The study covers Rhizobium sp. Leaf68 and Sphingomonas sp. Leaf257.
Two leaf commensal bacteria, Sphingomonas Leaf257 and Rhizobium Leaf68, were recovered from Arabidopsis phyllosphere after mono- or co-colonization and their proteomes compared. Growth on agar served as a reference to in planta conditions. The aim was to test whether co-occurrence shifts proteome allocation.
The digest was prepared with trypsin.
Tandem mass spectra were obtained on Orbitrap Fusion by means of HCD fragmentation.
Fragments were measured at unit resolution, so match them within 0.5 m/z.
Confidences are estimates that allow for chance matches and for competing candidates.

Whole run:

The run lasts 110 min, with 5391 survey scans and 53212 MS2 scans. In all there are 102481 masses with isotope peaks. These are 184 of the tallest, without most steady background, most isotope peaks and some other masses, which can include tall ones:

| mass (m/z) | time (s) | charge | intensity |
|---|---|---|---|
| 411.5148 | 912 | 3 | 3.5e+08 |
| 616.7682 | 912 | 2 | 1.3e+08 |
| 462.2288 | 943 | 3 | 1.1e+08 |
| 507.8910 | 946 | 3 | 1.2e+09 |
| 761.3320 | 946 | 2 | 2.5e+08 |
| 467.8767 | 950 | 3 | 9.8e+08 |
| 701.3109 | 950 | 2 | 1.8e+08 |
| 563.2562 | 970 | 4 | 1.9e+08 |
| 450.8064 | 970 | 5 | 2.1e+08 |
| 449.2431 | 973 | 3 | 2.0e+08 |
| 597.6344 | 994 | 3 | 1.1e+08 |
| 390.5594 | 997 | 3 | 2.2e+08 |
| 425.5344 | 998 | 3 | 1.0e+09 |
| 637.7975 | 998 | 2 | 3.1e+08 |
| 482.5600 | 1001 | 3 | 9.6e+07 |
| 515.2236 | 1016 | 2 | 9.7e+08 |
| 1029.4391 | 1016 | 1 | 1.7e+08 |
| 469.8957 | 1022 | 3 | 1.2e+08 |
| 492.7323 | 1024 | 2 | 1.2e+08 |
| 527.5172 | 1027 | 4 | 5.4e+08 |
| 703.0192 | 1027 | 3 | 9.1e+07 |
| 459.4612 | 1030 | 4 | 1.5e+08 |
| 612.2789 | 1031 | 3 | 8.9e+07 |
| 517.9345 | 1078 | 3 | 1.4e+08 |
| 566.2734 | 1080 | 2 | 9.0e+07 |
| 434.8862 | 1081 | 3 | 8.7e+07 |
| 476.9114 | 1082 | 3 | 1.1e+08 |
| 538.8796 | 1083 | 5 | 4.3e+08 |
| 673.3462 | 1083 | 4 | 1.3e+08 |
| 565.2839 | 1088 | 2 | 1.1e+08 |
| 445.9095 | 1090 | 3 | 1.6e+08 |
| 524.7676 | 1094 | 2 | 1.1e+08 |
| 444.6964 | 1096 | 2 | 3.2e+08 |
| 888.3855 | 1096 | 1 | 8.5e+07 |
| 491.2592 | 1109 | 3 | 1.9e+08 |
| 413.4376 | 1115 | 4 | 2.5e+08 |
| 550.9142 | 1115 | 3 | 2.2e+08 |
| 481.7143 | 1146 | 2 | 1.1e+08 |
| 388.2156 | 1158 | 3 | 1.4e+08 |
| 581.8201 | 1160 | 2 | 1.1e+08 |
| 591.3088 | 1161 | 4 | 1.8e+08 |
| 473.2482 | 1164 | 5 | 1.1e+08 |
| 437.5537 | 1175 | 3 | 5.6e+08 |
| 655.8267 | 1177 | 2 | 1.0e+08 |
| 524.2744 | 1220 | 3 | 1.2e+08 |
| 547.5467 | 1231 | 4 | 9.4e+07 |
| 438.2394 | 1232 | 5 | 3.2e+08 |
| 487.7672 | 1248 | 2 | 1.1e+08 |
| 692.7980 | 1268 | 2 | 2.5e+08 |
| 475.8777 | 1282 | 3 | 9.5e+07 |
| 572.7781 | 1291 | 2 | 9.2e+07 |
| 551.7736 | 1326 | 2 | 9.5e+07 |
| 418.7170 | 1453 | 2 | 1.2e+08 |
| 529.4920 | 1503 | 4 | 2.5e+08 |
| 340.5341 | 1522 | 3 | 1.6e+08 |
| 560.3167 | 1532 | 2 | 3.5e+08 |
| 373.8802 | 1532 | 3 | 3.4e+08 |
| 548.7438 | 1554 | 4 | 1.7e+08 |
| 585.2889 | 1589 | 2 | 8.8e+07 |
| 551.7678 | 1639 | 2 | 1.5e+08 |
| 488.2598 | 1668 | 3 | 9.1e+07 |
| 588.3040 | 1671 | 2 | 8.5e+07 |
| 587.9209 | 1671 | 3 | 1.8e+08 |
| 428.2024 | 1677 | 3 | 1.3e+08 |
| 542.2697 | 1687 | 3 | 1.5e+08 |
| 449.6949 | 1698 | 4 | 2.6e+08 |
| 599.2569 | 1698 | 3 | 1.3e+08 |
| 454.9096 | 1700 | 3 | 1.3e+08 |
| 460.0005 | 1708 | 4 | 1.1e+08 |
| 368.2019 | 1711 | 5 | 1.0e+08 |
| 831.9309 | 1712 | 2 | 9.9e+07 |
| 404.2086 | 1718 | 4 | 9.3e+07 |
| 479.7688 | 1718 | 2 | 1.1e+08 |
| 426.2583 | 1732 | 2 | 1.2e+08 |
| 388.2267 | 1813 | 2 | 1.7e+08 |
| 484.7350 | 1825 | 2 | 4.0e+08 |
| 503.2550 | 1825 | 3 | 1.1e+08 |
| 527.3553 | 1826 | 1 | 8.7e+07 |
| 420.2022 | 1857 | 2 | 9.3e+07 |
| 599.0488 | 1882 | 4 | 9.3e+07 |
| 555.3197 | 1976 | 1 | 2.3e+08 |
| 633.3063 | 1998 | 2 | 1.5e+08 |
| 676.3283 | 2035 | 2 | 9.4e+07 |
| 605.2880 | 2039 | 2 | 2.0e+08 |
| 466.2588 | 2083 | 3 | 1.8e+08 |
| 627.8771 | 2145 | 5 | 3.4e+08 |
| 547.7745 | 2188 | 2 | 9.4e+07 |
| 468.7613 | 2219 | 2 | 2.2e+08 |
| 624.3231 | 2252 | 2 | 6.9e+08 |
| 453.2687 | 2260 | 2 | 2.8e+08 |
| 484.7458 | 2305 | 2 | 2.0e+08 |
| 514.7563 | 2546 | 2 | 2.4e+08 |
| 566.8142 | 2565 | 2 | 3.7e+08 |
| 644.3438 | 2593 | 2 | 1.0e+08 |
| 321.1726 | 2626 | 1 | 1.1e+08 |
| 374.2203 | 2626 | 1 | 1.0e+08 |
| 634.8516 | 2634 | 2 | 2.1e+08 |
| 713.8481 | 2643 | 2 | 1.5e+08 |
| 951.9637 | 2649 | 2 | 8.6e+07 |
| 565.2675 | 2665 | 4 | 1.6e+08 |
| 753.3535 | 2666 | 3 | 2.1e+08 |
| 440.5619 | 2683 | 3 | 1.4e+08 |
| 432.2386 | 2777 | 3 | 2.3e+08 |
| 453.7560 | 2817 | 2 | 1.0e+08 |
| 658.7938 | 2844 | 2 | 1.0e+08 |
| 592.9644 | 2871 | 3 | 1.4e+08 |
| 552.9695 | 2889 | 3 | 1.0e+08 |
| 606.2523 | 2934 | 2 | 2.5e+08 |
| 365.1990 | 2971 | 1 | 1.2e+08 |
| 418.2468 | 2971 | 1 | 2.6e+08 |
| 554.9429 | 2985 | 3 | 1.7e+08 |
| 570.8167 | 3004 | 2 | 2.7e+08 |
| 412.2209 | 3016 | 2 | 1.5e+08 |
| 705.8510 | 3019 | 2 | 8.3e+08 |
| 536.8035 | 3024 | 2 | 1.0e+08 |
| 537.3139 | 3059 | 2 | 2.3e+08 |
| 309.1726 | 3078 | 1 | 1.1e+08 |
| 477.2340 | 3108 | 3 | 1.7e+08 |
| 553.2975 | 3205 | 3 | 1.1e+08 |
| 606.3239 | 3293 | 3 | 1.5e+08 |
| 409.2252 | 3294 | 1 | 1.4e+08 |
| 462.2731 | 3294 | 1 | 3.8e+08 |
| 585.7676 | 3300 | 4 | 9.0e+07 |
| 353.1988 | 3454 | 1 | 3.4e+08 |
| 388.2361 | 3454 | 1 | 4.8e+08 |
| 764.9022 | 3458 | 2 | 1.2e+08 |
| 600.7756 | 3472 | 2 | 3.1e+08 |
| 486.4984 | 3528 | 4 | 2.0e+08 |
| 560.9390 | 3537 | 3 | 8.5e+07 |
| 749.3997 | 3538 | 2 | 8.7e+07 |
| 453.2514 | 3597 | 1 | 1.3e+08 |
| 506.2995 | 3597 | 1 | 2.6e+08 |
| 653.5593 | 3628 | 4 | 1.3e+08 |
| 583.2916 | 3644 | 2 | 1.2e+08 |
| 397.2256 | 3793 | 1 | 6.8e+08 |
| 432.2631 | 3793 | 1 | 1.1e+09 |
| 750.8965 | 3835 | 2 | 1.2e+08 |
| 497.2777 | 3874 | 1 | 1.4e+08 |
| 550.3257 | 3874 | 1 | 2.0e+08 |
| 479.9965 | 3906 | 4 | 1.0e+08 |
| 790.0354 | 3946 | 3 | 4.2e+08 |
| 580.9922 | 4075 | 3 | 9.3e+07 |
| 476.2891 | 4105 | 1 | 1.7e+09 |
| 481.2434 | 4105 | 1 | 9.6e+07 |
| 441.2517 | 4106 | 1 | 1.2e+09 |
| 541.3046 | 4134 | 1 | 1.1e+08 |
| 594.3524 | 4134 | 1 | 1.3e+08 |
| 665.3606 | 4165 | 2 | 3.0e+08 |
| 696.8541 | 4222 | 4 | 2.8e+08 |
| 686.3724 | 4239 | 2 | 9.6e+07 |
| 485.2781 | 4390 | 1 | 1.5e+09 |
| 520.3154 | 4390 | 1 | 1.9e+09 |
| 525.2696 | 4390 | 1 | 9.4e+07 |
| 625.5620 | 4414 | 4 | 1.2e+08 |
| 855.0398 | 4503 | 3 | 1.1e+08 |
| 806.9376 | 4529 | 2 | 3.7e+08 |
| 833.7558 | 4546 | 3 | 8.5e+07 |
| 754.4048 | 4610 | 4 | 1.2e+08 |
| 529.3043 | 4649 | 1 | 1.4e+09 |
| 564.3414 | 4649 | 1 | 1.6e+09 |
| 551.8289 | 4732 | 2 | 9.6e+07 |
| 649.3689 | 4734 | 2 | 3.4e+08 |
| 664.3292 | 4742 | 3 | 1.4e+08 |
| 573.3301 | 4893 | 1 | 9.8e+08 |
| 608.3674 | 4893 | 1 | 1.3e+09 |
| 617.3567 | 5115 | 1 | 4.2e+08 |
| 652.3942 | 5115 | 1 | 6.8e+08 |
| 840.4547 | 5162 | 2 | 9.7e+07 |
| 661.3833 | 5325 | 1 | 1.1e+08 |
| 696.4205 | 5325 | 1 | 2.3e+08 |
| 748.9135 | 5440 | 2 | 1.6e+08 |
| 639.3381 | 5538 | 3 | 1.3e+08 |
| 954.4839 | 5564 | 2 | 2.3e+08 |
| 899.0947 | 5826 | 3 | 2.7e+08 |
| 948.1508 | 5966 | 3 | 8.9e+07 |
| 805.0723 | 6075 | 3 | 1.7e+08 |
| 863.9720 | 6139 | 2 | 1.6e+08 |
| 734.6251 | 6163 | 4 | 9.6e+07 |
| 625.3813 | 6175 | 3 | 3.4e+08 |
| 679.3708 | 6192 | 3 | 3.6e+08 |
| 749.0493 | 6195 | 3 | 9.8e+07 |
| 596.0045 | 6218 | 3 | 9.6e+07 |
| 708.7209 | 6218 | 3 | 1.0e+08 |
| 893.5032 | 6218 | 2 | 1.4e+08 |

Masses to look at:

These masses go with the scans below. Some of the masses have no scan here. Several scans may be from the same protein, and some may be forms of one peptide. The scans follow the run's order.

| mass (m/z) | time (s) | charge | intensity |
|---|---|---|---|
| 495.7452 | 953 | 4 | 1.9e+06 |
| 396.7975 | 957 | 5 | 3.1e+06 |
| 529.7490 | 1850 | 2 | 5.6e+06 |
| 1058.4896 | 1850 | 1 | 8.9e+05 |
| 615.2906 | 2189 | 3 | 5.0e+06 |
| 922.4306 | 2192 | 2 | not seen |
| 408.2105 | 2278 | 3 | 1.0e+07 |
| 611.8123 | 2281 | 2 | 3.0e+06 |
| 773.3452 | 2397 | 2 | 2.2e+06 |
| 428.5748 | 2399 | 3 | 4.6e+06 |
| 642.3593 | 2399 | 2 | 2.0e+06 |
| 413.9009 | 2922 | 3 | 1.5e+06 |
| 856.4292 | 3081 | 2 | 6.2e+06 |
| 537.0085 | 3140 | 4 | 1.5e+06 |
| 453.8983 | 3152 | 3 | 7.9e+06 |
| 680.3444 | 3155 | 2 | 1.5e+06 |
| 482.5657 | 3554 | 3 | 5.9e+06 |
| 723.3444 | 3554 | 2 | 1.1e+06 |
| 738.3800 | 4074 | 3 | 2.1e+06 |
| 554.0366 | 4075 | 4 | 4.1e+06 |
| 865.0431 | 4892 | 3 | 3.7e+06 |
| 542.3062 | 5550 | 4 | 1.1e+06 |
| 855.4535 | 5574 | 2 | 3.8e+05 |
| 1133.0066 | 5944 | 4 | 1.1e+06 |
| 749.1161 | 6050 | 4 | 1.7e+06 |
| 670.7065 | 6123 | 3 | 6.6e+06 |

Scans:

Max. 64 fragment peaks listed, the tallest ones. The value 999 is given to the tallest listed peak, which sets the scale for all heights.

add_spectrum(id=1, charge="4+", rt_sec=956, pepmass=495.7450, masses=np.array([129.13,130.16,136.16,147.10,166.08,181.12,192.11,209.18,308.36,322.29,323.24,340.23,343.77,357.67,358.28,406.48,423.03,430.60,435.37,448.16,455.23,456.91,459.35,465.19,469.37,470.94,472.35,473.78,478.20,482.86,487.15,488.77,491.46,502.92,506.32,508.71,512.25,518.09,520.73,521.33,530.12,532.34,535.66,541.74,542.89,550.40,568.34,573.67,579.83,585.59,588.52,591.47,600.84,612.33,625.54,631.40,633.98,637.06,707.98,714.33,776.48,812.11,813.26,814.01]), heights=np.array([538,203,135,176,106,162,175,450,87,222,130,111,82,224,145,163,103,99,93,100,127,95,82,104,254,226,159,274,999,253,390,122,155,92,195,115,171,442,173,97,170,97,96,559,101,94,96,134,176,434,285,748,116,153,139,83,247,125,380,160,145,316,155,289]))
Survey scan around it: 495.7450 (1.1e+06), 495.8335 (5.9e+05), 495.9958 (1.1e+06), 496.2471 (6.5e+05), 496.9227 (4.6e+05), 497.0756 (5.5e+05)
Proposed sequence: AHGRYEPEAGHRFNPNK (99%)
Explained peaks:
ion	m/z
y15³⁺	591.47
b14³⁺	541.74
y1-H2O	129.13
b2	209.18
y10²⁺	585.59
b14²⁺	812.11
y11²⁺	633.98
b8²⁺	470.94
b9²⁺	506.32
y1	147.10
b7²⁺	406.48
a2	181.12
b6	714.33
y4	472.35
precursor-H2O⁴⁺	491.46
y3	358.28
immonium Y	136.16
y3-H2O	340.23

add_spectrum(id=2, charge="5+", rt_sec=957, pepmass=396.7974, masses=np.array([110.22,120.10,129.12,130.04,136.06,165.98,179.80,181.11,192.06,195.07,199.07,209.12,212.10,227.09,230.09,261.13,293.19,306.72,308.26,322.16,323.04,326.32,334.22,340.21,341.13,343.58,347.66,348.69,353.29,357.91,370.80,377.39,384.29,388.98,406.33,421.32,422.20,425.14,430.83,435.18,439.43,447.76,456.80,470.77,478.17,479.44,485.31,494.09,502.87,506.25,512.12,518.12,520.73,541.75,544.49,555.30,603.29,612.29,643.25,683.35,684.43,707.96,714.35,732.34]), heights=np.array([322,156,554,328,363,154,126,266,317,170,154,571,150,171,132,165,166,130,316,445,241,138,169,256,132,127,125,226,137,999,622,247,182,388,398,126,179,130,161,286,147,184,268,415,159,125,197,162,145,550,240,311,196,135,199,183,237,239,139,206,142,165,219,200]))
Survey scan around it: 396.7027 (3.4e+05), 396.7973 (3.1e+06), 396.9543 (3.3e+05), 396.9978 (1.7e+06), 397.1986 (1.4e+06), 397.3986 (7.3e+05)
Same neutral mass as scan 1, at another charge and at about the same time. Shared peaks include that scan's b2, b6, b7²⁺, b8²⁺ and b9²⁺.
Proposed sequence: AHGRYEPEAGHRFNPNK (99%)
Explained peaks:
ion	m/z
b6²⁺ or y3	357.91
b2	209.12
y1-H2O	129.12
b9²⁺	506.25
b8²⁺	470.77
b7²⁺	406.33
immonium Y	136.06
immonium H	110.22
a2	181.11
y3-H2O	340.21
b11²⁺	603.29
b6	714.35
y8²⁺	485.31
y9²⁺	520.73
b4	422.20
b5²⁺	293.19
y2	261.13
immonium F	120.10

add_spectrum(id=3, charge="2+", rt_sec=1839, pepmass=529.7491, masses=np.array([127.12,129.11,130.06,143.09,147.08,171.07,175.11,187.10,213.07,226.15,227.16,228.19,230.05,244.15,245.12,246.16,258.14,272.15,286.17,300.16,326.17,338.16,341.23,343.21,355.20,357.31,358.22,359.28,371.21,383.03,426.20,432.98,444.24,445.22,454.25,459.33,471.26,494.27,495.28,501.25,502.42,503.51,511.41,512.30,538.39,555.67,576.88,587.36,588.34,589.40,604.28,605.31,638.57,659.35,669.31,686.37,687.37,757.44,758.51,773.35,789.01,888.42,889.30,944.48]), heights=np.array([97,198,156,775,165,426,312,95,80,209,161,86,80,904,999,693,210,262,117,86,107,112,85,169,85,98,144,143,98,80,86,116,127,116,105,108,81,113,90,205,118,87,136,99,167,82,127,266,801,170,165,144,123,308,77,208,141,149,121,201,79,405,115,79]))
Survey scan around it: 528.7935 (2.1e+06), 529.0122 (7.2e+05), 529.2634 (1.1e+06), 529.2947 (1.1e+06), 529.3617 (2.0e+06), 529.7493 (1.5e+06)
Proposed sequence: GLDNASYYR (99%)
Explained peaks:
ion	m/z
y4	588.34
a2	143.09
b2	171.07
y7	888.42
y1	175.11
y5	659.35
a3	258.14
y3	501.25
y6	773.35
y4 iso1	589.40
b3	286.17
y7 iso1	889.30
y2	338.16
b5	471.26

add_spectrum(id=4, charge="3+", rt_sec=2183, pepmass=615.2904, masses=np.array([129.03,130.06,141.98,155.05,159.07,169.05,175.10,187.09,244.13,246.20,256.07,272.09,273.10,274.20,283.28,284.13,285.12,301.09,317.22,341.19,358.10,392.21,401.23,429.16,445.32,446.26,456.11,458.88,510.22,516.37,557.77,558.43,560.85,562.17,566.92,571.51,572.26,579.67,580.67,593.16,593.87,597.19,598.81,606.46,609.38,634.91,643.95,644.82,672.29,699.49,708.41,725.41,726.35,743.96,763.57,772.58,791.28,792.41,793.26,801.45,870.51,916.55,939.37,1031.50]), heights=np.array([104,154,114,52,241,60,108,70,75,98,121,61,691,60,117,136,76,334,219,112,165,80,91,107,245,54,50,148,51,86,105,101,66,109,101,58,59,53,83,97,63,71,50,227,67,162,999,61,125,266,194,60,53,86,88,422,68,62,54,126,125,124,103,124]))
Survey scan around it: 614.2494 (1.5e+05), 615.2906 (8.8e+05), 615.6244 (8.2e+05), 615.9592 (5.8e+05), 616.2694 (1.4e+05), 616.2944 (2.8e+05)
Proposed sequence: NWGAEGPTDDENIKAAR (99%)
Explained peaks:
ion	m/z
y12²⁺ or b12²⁺	643.95
a2	273.10
y15²⁺	772.58
b2	301.09
y4	445.32
immonium W	159.07
y11-H2O²⁺	606.46
y3	317.22
y13²⁺	708.41
b3	358.10
b12-H2O²⁺ or y12-H2O²⁺	634.91
y8²⁺	458.88
b2-NH3	284.13
y7	801.45
y6	672.29
y8	916.55
y9	1031.50
b3-NH3	341.19
y1	175.10
b4	429.16
y10-H2O²⁺	557.77
y5	558.43
y10²⁺	566.92
y2	246.20
a4 or y7²⁺	401.23
y14²⁺	743.96
y9²⁺	516.37
b6-H2O	597.19
precursor-H2O³⁺	609.38
y4 iso1	446.26

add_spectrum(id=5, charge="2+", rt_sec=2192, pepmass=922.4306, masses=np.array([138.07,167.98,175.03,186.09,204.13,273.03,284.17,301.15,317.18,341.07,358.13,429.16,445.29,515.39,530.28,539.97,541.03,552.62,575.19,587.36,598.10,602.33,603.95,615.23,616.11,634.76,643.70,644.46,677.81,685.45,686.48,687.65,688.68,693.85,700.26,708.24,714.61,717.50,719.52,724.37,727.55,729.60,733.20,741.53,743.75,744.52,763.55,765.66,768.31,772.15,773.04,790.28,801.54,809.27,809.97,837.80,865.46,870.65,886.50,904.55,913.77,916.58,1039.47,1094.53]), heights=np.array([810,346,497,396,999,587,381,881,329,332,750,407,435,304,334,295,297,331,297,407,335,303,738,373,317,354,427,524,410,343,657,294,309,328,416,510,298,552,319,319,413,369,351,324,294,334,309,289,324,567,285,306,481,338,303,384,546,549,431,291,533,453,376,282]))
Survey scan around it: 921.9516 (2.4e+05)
Same neutral mass as scan 4, in a different charge state and at about the same time. Shared peaks include scan 4's b3, b4, y1, y3, y4, y7, y8 and y14²⁺.
Proposed sequence: NWGAEGPTDDENIKAAR (99%)
Explained peaks:
ion	m/z
b2	301.15
b3	358.13
y16²⁺	865.46
precursor-H2O²⁺	913.77
y1	175.03
y7	801.54
y8	916.58
y4	445.29
b4	429.16
b6	615.23
y3	317.18
y14²⁺	743.75

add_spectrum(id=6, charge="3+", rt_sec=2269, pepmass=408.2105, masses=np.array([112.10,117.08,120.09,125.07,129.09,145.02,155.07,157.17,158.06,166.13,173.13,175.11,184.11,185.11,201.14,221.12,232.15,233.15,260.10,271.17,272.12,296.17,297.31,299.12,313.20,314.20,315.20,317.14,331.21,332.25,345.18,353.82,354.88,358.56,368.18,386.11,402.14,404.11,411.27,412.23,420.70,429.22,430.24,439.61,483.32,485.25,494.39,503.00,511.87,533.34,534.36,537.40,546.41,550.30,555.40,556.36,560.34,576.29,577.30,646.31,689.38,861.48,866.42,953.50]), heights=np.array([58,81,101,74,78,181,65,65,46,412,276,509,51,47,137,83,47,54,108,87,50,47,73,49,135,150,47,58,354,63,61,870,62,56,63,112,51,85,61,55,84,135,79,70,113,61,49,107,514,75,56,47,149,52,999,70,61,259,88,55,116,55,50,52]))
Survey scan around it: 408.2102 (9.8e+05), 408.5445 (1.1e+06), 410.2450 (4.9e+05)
Proposed sequence: LSGSGDLFDRR (99%)
Explained peaks:
ion	m/z
y10²⁺	555.40
y5²⁺	353.82
y9²⁺	511.87
y1	175.11
y2²⁺	166.13
y2	331.21
a2 or b4²⁺	173.13
y4-NH3	576.29
y2-NH3	314.20
y10-H2O²⁺	546.41
b2	201.14
y3-NH3	429.22
y2-H2O	313.20
y5-NH3	689.38
y8²⁺	483.32
y9-H2O²⁺	503.00
immonium F	120.09
y4-NH3 iso1	577.30
y6²⁺	411.27
b4	345.18

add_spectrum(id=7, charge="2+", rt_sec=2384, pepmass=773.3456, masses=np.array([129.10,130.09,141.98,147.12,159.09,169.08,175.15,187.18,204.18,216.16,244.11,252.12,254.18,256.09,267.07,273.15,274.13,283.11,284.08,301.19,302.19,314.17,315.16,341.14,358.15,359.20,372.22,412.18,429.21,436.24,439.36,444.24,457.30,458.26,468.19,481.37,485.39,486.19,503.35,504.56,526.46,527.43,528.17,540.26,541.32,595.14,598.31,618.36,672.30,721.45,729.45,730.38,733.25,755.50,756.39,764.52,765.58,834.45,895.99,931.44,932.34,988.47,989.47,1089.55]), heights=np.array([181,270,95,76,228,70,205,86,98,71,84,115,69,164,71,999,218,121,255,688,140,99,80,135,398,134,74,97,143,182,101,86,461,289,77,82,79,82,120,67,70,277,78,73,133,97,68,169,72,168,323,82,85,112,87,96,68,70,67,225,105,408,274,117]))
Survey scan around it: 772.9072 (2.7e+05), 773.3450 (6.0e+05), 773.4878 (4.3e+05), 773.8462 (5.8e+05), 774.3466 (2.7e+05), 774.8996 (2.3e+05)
Relative to scan 5, the neutral mass is about 298.17 Da lighter. The peaks in common include that scan's b2, b3 and b4. Moved by the same mass: scan 5's y4 to 147.12 (y1 here), y7 to 503.35 (y4 here), y8 to 618.36 (y5 here).
Proposed sequence: NWGAEGPTDDENIK (99%)
Explained peaks:
ion	m/z
a2	273.15
b2	301.19
y8-H2O²⁺	457.30
y9	988.47
b3	358.15
y9 iso1	989.47
y1-NH3	130.09
b2-NH3	284.08
immonium W	159.09
y8	931.44
y1-H2O	129.10
y5	618.36
b4	429.21
b3-NH3	341.14
b3 iso1	359.20
b5-NH3	541.32
b2-H2O	283.11
y4	503.35
y8 iso1	932.34
b4-NH3	412.18
precursor-H2O²⁺	764.52
y6	733.25
y4-H2O	485.39
y1	147.12
b5-H2O	540.26
y7	834.45
b6-NH3	598.31

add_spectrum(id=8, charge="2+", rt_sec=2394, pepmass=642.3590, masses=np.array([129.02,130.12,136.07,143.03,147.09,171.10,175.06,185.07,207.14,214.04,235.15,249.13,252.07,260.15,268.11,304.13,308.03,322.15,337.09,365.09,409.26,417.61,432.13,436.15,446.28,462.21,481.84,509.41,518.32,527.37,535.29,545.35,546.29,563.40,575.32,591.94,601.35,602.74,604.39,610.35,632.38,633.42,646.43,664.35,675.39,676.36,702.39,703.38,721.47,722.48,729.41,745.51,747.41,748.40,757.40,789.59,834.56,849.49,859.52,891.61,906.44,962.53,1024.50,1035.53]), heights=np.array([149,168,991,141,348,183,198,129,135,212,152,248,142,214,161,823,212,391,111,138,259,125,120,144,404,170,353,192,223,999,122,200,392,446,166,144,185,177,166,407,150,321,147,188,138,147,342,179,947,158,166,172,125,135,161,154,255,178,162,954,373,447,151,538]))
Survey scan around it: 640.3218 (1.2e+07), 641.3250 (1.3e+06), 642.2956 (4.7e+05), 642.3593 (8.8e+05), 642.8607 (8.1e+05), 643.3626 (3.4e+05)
Proposed sequence: GTYAGLGHPAVIK (99%)
Explained peaks:
ion	m/z
y5	527.37
immonium Y	136.07
y9	891.61
y7	721.47
b3-H2O	304.13
y10	962.53
y11²⁺ or b6	563.40
y9²⁺	446.28
b3	322.15
y10²⁺	481.84
y1	147.09
precursor-H2O²⁺	633.42
y8	834.56
y2	260.15
b6-H2O	545.35
y5-H2O	509.41
y6	664.35
y1-NH3	130.12
a8	729.41
b8	757.40
y7 iso1	722.48
b11	1024.50
y1-H2O	129.02
a6	535.29
b5-H2O	432.13

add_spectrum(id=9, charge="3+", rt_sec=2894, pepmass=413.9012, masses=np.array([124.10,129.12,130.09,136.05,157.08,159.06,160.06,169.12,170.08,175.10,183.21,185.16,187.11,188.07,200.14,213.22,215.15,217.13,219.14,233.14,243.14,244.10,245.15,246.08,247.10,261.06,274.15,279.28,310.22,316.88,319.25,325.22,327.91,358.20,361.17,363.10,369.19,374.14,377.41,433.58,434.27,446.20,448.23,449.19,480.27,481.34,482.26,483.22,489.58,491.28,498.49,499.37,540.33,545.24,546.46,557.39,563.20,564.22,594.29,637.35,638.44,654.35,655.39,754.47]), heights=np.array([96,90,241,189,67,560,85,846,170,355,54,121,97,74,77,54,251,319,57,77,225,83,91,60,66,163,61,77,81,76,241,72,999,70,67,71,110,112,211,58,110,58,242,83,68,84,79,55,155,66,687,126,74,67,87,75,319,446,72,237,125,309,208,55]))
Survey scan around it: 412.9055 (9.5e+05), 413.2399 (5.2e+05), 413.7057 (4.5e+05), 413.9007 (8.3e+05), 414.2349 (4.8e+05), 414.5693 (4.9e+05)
Proposed sequence: LMELVPPRER (99%)
Explained peaks:
ion	m/z
y5²⁺	327.91
y8²⁺	498.49
y9²⁺	564.22
y1	175.10
a2	217.13
y5	654.35
y6²⁺	377.41
b3	374.14
b2	245.15
y4²⁺	279.28
y4	557.39
y4-NH3	540.33
y1-H2O	157.08

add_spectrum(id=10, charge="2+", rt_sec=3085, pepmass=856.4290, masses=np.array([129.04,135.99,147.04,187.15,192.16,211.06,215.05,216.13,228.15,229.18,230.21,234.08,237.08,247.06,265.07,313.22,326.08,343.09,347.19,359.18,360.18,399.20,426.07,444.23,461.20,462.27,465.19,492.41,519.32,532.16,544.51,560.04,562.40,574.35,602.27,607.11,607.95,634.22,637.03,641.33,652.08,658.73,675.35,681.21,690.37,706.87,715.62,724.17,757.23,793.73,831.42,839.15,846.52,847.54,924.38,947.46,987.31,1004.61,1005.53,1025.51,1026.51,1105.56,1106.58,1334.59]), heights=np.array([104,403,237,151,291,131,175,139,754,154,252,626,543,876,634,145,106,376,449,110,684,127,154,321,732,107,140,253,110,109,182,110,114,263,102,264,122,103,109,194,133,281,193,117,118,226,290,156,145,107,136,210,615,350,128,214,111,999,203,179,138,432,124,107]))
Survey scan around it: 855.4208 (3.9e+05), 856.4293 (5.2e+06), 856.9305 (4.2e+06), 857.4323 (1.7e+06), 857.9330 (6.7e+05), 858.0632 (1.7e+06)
Proposed sequence: YTINDTGTGNTLNLSK (99%)
Explained peaks:
ion	m/z
y10	1004.61
b2-H2O	247.06
y4	461.20
b3-H2O	360.18
b2	265.07
y2	234.08
y8	846.52
a2	237.08
y3	347.19
y11	1105.56
y4-NH3	444.23
b5	607.11
y5	574.35
y1	147.04
y9	947.46
y10 iso1	1005.53
y6	675.35
y11 iso1	1106.58
b5 iso1	607.95
b6-H2O	690.37
y4 iso1	462.27
y13	1334.59
y1-H2O	129.04

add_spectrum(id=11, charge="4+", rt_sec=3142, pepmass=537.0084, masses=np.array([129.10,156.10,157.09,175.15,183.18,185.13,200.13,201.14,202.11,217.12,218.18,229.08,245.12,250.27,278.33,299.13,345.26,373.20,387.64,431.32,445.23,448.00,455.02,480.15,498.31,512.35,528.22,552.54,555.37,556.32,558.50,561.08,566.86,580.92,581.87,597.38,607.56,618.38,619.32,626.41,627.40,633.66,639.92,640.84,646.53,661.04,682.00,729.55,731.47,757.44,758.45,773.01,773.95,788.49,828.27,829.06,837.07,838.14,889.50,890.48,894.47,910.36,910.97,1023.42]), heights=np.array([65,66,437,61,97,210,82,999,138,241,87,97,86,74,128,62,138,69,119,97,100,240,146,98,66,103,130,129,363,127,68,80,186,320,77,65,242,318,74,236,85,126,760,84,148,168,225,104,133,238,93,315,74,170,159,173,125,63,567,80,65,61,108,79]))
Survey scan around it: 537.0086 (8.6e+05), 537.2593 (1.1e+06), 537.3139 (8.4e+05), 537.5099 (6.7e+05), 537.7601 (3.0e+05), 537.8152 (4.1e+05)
Proposed sequence: DIPFQSHC[+57.0215]EHHMAPIIGR (99%)
Explained peaks:
ion	m/z
a2	201.14
y16³⁺	639.92
y1-H2O	157.09
y5	555.37
y10²⁺	580.92
y13²⁺	773.01
y15³⁺	607.56
y8²⁺	448.00
y7	757.44
y6 or b10²⁺	626.41
y11²⁺	661.04
y3	345.26
y5²⁺	278.33
y5 iso1	556.32
y14²⁺	837.07
y12²⁺	729.55
a4	445.23
b2	229.08
y7 iso1	758.45
y8	894.47
y1	175.15
y15²⁺	910.36

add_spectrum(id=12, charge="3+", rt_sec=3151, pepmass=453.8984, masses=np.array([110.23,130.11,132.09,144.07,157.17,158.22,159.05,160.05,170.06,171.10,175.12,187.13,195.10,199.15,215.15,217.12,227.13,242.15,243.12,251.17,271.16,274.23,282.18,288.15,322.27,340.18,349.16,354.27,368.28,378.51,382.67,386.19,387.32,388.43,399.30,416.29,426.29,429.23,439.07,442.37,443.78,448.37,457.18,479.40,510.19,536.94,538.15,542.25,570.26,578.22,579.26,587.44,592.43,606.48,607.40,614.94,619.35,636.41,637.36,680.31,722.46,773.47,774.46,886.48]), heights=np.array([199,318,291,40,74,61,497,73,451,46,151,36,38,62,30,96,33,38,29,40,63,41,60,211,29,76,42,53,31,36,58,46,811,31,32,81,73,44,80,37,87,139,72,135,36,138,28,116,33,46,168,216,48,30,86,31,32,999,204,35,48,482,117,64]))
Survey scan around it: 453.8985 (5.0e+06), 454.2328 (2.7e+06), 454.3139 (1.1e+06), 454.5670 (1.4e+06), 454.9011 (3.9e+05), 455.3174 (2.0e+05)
Proposed sequence: WTDALHGYQIR (99%)
Explained peaks:
ion	m/z
y5	636.41
y6²⁺	387.32
immonium W	159.05
y6	773.47
y10²⁺ or b5	587.44
b2 or y2	288.15
y5 iso1	637.36
immonium H	110.23
y4	579.26
y1	175.12
y9²⁺ or b9²⁺	536.94
y8²⁺	479.40
y6 iso1	774.46
y7²⁺	443.78
y3	416.29
y1-H2O	157.17
y7	886.48
y5-NH3	619.35
y3-NH3	399.30

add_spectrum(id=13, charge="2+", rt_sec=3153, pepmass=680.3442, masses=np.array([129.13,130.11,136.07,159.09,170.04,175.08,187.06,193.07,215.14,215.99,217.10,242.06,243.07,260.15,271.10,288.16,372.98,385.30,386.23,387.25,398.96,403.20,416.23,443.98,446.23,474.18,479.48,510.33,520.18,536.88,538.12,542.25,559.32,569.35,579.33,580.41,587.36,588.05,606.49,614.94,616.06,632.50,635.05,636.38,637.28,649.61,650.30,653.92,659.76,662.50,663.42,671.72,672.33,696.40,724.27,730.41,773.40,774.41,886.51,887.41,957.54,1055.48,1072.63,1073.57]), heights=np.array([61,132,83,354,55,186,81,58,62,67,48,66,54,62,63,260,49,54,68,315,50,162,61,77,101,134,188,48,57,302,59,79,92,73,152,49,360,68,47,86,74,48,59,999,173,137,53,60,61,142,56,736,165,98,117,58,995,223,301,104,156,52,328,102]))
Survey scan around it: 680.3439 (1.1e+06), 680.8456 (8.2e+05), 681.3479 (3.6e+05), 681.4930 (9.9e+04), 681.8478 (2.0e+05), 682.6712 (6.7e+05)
The same neutral mass as scan 12, at another charge and at about the same time. Shared peaks include that scan's y3, y4, y5, y6, y6²⁺, y7, y7²⁺ and y8²⁺.
Proposed sequence: WTDALHGYQIR (99%)
Explained peaks:
ion	m/z
y5	636.38
y6	773.40
precursor-H2O²⁺	671.72
b5 or y10²⁺	587.36
y9	1072.63
y6²⁺	387.25
y9²⁺ or b9²⁺	536.88
y7	886.51
b2 or y2	288.16
y6 iso1	774.41
y8²⁺	479.48
y1	175.08
y5 iso1	637.28
b3	403.20
y8	957.54
y4	579.33
b4	474.18
b6	724.27
y7 iso1	887.41
y9 iso1	1073.57
a4	446.23
a6	696.40
a5	559.32
immonium Y	136.07
y7²⁺	443.98
b5-H2O	569.35
a2	260.15
y3	416.23
b3-H2O	385.30
y4 iso1	580.41

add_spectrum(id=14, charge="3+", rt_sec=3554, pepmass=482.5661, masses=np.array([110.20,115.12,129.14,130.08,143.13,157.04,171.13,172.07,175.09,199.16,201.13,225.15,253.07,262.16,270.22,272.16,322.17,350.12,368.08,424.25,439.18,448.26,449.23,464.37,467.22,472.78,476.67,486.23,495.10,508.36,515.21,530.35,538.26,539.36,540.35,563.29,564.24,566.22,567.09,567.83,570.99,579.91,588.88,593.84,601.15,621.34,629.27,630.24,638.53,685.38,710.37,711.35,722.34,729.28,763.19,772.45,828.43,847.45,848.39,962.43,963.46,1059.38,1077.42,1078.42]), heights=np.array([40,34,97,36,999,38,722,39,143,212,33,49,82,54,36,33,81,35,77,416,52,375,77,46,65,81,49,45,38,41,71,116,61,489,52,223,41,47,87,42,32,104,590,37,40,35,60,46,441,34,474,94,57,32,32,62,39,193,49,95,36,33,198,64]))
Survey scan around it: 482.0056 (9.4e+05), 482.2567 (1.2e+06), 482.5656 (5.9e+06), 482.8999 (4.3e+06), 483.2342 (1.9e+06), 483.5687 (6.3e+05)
Proposed sequence: AVVVDDHFDWSR (99%)
Explained peaks:
ion	m/z
a2	143.13
b2	171.13
y9²⁺	588.88
y8²⁺	539.36
y5	710.37
y10²⁺	638.53
y6²⁺	424.25
y3	448.26
y4	563.29
y8	1077.42
y6	847.45
y1	175.09
y8-H2O²⁺	530.35
y9-H2O²⁺	579.91
y7	962.43
y5 iso1	711.35
y7-H2O²⁺	472.78
y3 iso1	449.23
y8 iso1	1078.42
y2	262.16
y6 iso1	848.39
y4 iso1	564.24
immonium H	110.20
b3	270.22
y7 iso1	963.46

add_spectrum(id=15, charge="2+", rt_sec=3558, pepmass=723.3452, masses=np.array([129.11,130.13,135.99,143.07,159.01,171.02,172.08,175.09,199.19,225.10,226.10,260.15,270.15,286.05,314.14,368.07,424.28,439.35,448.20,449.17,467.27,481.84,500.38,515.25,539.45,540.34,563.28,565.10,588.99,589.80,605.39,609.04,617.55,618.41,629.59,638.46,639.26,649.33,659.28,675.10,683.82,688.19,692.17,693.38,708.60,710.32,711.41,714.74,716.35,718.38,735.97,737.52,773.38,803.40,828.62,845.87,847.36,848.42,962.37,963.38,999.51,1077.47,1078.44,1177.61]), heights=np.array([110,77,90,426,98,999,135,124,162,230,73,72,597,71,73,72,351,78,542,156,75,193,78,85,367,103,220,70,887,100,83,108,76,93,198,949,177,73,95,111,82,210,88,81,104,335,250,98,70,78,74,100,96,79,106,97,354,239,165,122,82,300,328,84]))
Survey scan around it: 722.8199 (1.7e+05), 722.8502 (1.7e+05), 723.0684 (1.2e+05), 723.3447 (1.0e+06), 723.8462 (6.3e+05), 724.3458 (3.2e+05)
Same neutral mass as scan 14, in a different charge state and at about the same time. Shared peaks include scan 14's y5, y6, y6²⁺, y7, y8, y8²⁺, y9²⁺ and y10²⁺.
Proposed sequence: AVVVDDHFDWSR (99%)
Explained peaks:
ion	m/z
b2	171.02
y10²⁺	638.46
y9²⁺	588.99
b3	270.15
y3	448.20
a2	143.07
y8²⁺	539.45
y6	847.36
y6²⁺	424.28
y5	710.32
y8	1077.47
y6 iso1	848.42
y4	563.28
y7²⁺	481.84
y7	962.37
y3 iso1	449.17
y1	175.09
y7 iso1	963.38
immonium W	159.01
b7-H2O	718.38
b5-NH3	467.27

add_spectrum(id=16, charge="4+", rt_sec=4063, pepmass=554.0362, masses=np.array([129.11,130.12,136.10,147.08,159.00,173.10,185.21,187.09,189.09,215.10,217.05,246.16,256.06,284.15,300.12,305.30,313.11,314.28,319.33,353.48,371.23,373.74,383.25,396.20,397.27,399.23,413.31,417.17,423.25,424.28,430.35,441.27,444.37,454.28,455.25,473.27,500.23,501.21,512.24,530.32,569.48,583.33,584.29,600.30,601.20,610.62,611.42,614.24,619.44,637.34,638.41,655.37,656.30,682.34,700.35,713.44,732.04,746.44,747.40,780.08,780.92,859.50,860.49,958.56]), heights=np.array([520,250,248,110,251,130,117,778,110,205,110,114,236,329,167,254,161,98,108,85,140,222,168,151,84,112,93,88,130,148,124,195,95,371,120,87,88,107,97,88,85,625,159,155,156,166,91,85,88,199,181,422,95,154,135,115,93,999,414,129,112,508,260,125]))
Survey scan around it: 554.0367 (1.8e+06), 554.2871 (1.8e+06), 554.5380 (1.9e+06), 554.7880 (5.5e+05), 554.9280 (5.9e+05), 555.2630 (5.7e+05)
Proposed sequence: DVKPNTPWSETVIYEAHVK (99%)
Explained peaks:
ion	m/z
y6	746.44
a2	187.09
y5	583.33
y1-H2O	129.11
y7	859.50
b6	655.37
y6 iso1	747.40
y4	454.28
y7 iso1	860.49
immonium W	159.00
immonium Y	136.10
y6²⁺	373.74
b2	215.10
b6-H2O	637.34
y3	383.25
y5 iso1	584.29
b4-NH3	423.25
y13²⁺	780.08
y8	958.56
y7²⁺	430.35
y4 iso1	455.25
y2	246.16
y1	147.08
b6 iso1	656.30
y9²⁺	530.32
b11-H2O²⁺	619.44

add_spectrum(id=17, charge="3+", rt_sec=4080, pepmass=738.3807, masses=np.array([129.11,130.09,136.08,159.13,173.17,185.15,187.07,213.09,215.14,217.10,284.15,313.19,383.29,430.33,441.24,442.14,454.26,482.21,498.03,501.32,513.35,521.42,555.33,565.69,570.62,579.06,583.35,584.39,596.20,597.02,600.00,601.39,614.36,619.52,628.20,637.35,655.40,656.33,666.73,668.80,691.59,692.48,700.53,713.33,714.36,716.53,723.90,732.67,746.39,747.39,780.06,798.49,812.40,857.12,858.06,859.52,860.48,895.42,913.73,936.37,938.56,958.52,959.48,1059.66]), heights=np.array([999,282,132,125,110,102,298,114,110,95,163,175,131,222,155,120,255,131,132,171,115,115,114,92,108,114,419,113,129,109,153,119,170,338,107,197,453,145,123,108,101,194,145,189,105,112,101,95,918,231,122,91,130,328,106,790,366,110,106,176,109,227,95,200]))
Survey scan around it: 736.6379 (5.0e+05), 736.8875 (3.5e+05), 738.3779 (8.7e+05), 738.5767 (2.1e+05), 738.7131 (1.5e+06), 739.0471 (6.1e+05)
The same neutral mass as scan 16, at another charge and at about the same time. The peaks in common include scan 16's y3, y4, y5, y6, y7, y7²⁺, y8 and y13²⁺.
Proposed sequence: DVKPNTPWSETVIYEAHVK (99%)
Explained peaks:
ion	m/z
y1-H2O	129.11
y6	746.39
y7	859.52
b6	655.40
y5	583.35
y7 iso1	860.48
b11-H2O²⁺	619.52
a2	187.07
y4	454.26
y6 iso1	747.39
y8	958.52
y7²⁺	430.33
y9	1059.66
b6-H2O	637.35
b6 iso1	656.33
immonium Y	136.08
y3	383.29
immonium W	159.13
y13²⁺	780.06
b9²⁺	513.35
y5 iso1	584.39
b2	215.14
b8	938.56
y8 iso1	959.48
precursor-H2O³⁺	732.67

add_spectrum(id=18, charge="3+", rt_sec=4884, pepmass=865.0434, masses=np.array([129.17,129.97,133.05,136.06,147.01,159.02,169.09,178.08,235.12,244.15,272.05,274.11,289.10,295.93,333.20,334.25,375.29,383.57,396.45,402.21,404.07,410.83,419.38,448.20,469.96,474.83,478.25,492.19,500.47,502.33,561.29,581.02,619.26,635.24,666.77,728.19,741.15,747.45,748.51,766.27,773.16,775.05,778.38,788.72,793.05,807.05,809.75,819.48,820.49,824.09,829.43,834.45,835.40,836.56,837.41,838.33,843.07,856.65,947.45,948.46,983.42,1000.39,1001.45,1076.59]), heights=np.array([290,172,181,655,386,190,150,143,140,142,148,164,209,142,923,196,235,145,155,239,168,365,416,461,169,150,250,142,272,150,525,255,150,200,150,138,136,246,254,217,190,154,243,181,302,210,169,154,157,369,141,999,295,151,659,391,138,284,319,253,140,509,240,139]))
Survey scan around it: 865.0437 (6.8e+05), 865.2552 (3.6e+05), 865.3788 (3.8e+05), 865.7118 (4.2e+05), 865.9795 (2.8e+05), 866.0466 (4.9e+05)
Proposed sequence: TQHGNNNAYC[+57.0215]QDNEISWLDWK (99%)
Explained peaks:
ion	m/z
y6	834.45
y2	333.20
b8	837.41
immonium Y	136.06
y4	561.29
b9	1000.39
y3	448.20
b8²⁺	419.38
b8 iso1	838.33
y1	147.01
b14²⁺	824.09
y7	947.45
y6 iso1	835.40
b10²⁺	581.02
y5	747.45
b9 iso1	1001.45
b7	766.27
b6-NH3	635.24
immonium W	159.02
b7²⁺	383.57
b9-NH3	983.42
y8	1076.59

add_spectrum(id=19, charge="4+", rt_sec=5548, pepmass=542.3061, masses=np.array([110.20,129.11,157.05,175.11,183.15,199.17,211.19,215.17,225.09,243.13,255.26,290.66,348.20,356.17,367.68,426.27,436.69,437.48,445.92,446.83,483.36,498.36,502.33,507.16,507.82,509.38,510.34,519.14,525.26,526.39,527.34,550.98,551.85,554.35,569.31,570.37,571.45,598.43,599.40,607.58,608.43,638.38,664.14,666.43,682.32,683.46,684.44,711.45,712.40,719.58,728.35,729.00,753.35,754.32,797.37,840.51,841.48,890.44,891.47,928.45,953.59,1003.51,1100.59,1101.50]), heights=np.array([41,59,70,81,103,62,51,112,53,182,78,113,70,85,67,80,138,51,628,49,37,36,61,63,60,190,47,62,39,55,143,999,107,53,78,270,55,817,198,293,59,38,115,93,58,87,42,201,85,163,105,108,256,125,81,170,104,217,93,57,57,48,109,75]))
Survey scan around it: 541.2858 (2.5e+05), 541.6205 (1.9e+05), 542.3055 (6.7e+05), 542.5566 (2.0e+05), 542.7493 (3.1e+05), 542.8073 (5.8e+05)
Proposed sequence: RIGVTAIELLPIHSFTQDR (99%)
Explained peaks:
ion	m/z
y9²⁺	550.98
b6	598.43
y7²⁺	445.92
y10²⁺	607.58
a6	570.37
y6	753.35
y7	890.44
b7	711.45
b6 iso1	599.40
b5-H2O	509.38
b8	840.51
y12-H2O²⁺	719.58
b5	527.34
y6 iso1	754.32
y11²⁺	664.14
y9	1100.59
y12²⁺	728.35
b8 iso1	841.48
y5	666.43
y7 iso1	891.47
a7	683.46
b7²⁺	356.17
b7 iso1	712.40
y1	175.11
b4	426.27
y9 iso1	1101.50
y1-H2O	157.05
y4	519.14
a1	129.11
b9	953.59
y8	1003.51
immonium H	110.20

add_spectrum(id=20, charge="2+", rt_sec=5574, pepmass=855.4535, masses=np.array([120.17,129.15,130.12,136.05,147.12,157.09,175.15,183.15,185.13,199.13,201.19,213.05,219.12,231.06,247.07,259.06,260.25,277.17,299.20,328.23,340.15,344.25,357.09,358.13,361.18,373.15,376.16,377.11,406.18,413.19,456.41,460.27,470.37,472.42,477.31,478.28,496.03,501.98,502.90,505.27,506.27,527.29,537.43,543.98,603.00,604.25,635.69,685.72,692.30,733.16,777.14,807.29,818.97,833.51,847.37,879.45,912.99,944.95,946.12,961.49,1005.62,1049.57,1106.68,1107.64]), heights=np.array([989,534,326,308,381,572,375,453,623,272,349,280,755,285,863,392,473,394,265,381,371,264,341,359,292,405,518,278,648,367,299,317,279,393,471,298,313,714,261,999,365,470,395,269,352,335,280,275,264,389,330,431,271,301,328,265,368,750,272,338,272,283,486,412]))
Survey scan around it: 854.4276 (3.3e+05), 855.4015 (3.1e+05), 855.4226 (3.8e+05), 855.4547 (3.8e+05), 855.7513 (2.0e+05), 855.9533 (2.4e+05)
Proposed sequence: VFEEVGGYDEIVLLK (99%)
Explained peaks:
ion	m/z
b4	505.27
immonium F	120.17
b2	247.07
a2	219.12
y1-H2O	129.15
b3	376.16
y10	1106.68
y2	260.25
y10 iso1	1107.64
y4	472.42
y1	147.12
b4 iso1	506.27
immonium Y	136.05
y9	1049.57

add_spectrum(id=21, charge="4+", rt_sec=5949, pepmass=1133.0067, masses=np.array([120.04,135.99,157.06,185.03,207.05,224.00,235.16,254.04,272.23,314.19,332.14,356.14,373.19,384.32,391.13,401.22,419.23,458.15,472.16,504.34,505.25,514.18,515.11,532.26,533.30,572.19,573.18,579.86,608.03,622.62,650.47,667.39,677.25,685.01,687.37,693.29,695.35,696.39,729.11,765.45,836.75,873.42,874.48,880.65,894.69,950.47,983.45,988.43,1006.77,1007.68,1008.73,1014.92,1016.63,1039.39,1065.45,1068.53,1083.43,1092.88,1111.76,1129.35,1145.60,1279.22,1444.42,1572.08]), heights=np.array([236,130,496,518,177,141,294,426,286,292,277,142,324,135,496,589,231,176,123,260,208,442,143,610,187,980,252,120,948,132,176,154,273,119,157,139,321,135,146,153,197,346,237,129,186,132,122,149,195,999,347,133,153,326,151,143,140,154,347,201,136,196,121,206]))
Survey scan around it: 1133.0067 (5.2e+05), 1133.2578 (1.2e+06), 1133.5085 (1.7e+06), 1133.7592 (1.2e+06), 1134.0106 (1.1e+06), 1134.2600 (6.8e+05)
Proposed sequence: SPSFLYGQDTPGHGINDIEWWDERGEQLSPEDWDNPEGR (99%)
Explained peaks:
ion	m/z
y17²⁺	1007.68
y5	572.19
y10²⁺	608.03
b5	532.26
b4-H2O	401.22
b2	185.03
a2	157.06
b5-H2O	514.18
b3-H2O	254.04
y7	873.42
b27³⁺	1039.39
b6	695.35
b3	272.23
b6-H2O	677.25
a5	504.34
y5 iso1	573.18
y7 iso1	874.48
immonium F	120.04
b4	419.23
y26²⁺	1572.08
b16²⁺ or y14²⁺	836.75
y33³⁺	1279.22
b5 iso1	533.30
y4	458.15
y6	687.37
a6	667.39
y8	988.43
b5-H2O iso1	515.11
a10	1068.53
b6 iso1	696.39
b19²⁺	1014.92
b18²⁺	950.47
immonium Y	135.99

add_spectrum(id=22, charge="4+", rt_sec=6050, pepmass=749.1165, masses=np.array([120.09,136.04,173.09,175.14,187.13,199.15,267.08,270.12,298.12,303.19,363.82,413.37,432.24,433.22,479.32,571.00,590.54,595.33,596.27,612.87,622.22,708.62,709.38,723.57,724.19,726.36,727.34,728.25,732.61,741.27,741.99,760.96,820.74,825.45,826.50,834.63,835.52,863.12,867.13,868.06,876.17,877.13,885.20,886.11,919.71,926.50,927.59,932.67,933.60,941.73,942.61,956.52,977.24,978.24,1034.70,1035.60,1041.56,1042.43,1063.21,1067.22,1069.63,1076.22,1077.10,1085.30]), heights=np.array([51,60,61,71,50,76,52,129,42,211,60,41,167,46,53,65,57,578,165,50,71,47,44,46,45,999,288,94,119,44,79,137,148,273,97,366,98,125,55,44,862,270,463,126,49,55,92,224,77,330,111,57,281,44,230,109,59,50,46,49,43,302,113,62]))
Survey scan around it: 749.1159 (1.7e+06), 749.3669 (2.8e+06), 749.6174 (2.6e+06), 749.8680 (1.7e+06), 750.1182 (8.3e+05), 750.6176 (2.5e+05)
Proposed sequence: RPWASLNMLAAHDGFTLADTVMYEQR (99%)
Explained peaks:
ion	m/z
y5	726.36
b16-H2O²⁺	876.17
y4	595.33
b16²⁺	885.20
b15²⁺	834.63
b17²⁺	941.73
b20-H2O²⁺ or y19-H2O²⁺	1076.22
y5 iso1	727.34
b18²⁺	977.24
y6 or b7	825.45
b19²⁺	1034.70
b17-H2O²⁺	932.67
y2	303.19
y3	432.24
y4 iso1	596.27
b14²⁺	760.96
b13²⁺	732.61
y16²⁺	927.59
y1	175.14
b10²⁺	571.00
immonium Y	136.04
y5²⁺	363.82
b8	956.52
y7	926.50
immonium F	120.09
y3 iso1	433.22
b9	1069.63

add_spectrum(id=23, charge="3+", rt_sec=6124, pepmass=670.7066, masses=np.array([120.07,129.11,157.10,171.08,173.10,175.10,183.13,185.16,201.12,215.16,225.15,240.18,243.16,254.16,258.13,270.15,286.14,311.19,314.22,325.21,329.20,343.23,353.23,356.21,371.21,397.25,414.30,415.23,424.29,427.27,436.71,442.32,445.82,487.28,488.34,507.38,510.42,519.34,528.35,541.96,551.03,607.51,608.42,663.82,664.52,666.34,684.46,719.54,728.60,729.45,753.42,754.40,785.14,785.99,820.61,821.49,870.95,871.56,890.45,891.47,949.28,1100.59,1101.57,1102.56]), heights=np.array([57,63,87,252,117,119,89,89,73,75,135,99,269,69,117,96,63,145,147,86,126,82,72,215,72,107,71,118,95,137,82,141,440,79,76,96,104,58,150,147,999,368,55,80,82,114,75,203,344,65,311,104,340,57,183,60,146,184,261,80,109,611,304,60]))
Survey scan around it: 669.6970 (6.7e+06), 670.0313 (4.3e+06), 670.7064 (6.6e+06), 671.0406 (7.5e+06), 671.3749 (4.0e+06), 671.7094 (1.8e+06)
Against scan 19, this peptide measures about 156.10 Da lighter. The peaks in common include scan 19's y5, y6, y7, y7²⁺, y9, y9²⁺, y10²⁺ and y12²⁺. Shifted by that mass: scan 19's b4 to 270.15 (b3 here), b5 to 371.21 (b4 here), b6 to 442.32 (b5 here), b8 to 684.46 (b7 here).
Proposed sequence: IGVTAIELLPIHSFTQDR (99%)
Explained peaks:
ion	m/z
y9²⁺	551.03
y9	1100.59
y7²⁺	445.82
y10²⁺	607.51
y12²⁺	728.60
y13²⁺	785.14
y6	753.42
y9 iso1	1101.57
y7	890.45
b2	171.08
y12-H2O²⁺	719.54
y14²⁺	820.61
y15²⁺	870.95
b5	442.32
y1	175.10
y5	666.34
y17²⁺	949.28
y6 iso1	754.40
b3	270.15
b5-H2O	424.29
y1-H2O	157.10
y7 iso1	891.47
b7	684.46
b4	371.21
b4-H2O	353.23
a5	414.30
y4	519.34
immonium F	120.07

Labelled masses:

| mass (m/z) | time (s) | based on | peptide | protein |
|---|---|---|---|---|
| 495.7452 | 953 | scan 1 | AHGRYEPEAGHRFNPNK | glgX |
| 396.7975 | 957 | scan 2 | AHGRYEPEAGHRFNPNK | glgX |
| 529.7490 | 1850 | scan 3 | GLDNASYYR | glgX |
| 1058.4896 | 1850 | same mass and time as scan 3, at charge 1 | GLDNASYYR | glgX |
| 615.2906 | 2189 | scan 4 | NWGAEGPTDDENIKAAR | glgX |
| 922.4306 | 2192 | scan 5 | NWGAEGPTDDENIKAAR | glgX |
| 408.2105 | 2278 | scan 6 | LSGSGDLFDRR | glgX |
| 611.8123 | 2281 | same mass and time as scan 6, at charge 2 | LSGSGDLFDRR | glgX |
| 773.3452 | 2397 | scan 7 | NWGAEGPTDDENIK | glgX |
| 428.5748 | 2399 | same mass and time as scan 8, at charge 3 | GTYAGLGHPAVIK | glgX |
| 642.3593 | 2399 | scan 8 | GTYAGLGHPAVIK | glgX |
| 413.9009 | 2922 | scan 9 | LMELVPPRER | glgX |
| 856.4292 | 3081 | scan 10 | YTINDTGTGNTLNLSK | glgX |
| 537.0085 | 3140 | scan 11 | DIPFQSHC[+57.0215]EHHMAPIIGR | folE |
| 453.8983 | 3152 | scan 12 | WTDALHGYQIR | glgX |
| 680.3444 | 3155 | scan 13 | WTDALHGYQIR | glgX |
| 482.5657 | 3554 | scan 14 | AVVVDDHFDWSR | glgX |
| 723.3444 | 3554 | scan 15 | AVVVDDHFDWSR | glgX |
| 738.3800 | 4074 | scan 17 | DVKPNTPWSETVIYEAHVK | a variant or close relative of glgX |
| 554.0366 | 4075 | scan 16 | DVKPNTPWSETVIYEAHVK | a variant or close relative of glgX |
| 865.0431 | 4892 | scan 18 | TQHGNNNAYC[+57.0215]QDNEISWLDWK | glgX |
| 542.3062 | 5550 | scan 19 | RIGVTAIELLPIHSFTQDR | glgX |
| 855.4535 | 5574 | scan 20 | VFEEVGGYDEIVLLK | folE |
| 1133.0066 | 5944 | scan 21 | SPSFLYGQDTPGHGINDIEWWDERGEQLSPEDWDNPEGR | glgX |
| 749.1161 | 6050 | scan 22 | RPWASLNMLAAHDGFTLADTVMYEQR | glgX |
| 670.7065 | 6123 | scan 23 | IGVTAIELLPIHSFTQDR | glgX |

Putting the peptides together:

- Scans 1, 2, 3, 4, 5, 6, 7, 8, 9, 10, 12, 13, 14, 15, 16, 17, 18, 19, 21, 22 and 23: 16 peptides of Glycogen debranching protein GlgX (glgX, A0ABU5LKU3, Sphingomonas sanguinis) or of its close relatives.
- Scans 11 and 20: 2 peptides of GTP cyclohydrolase 1 (folE, A0ABU5LRS8, Sphingomonas sanguinis). These scans cover residues 75-107 of its 208 residues.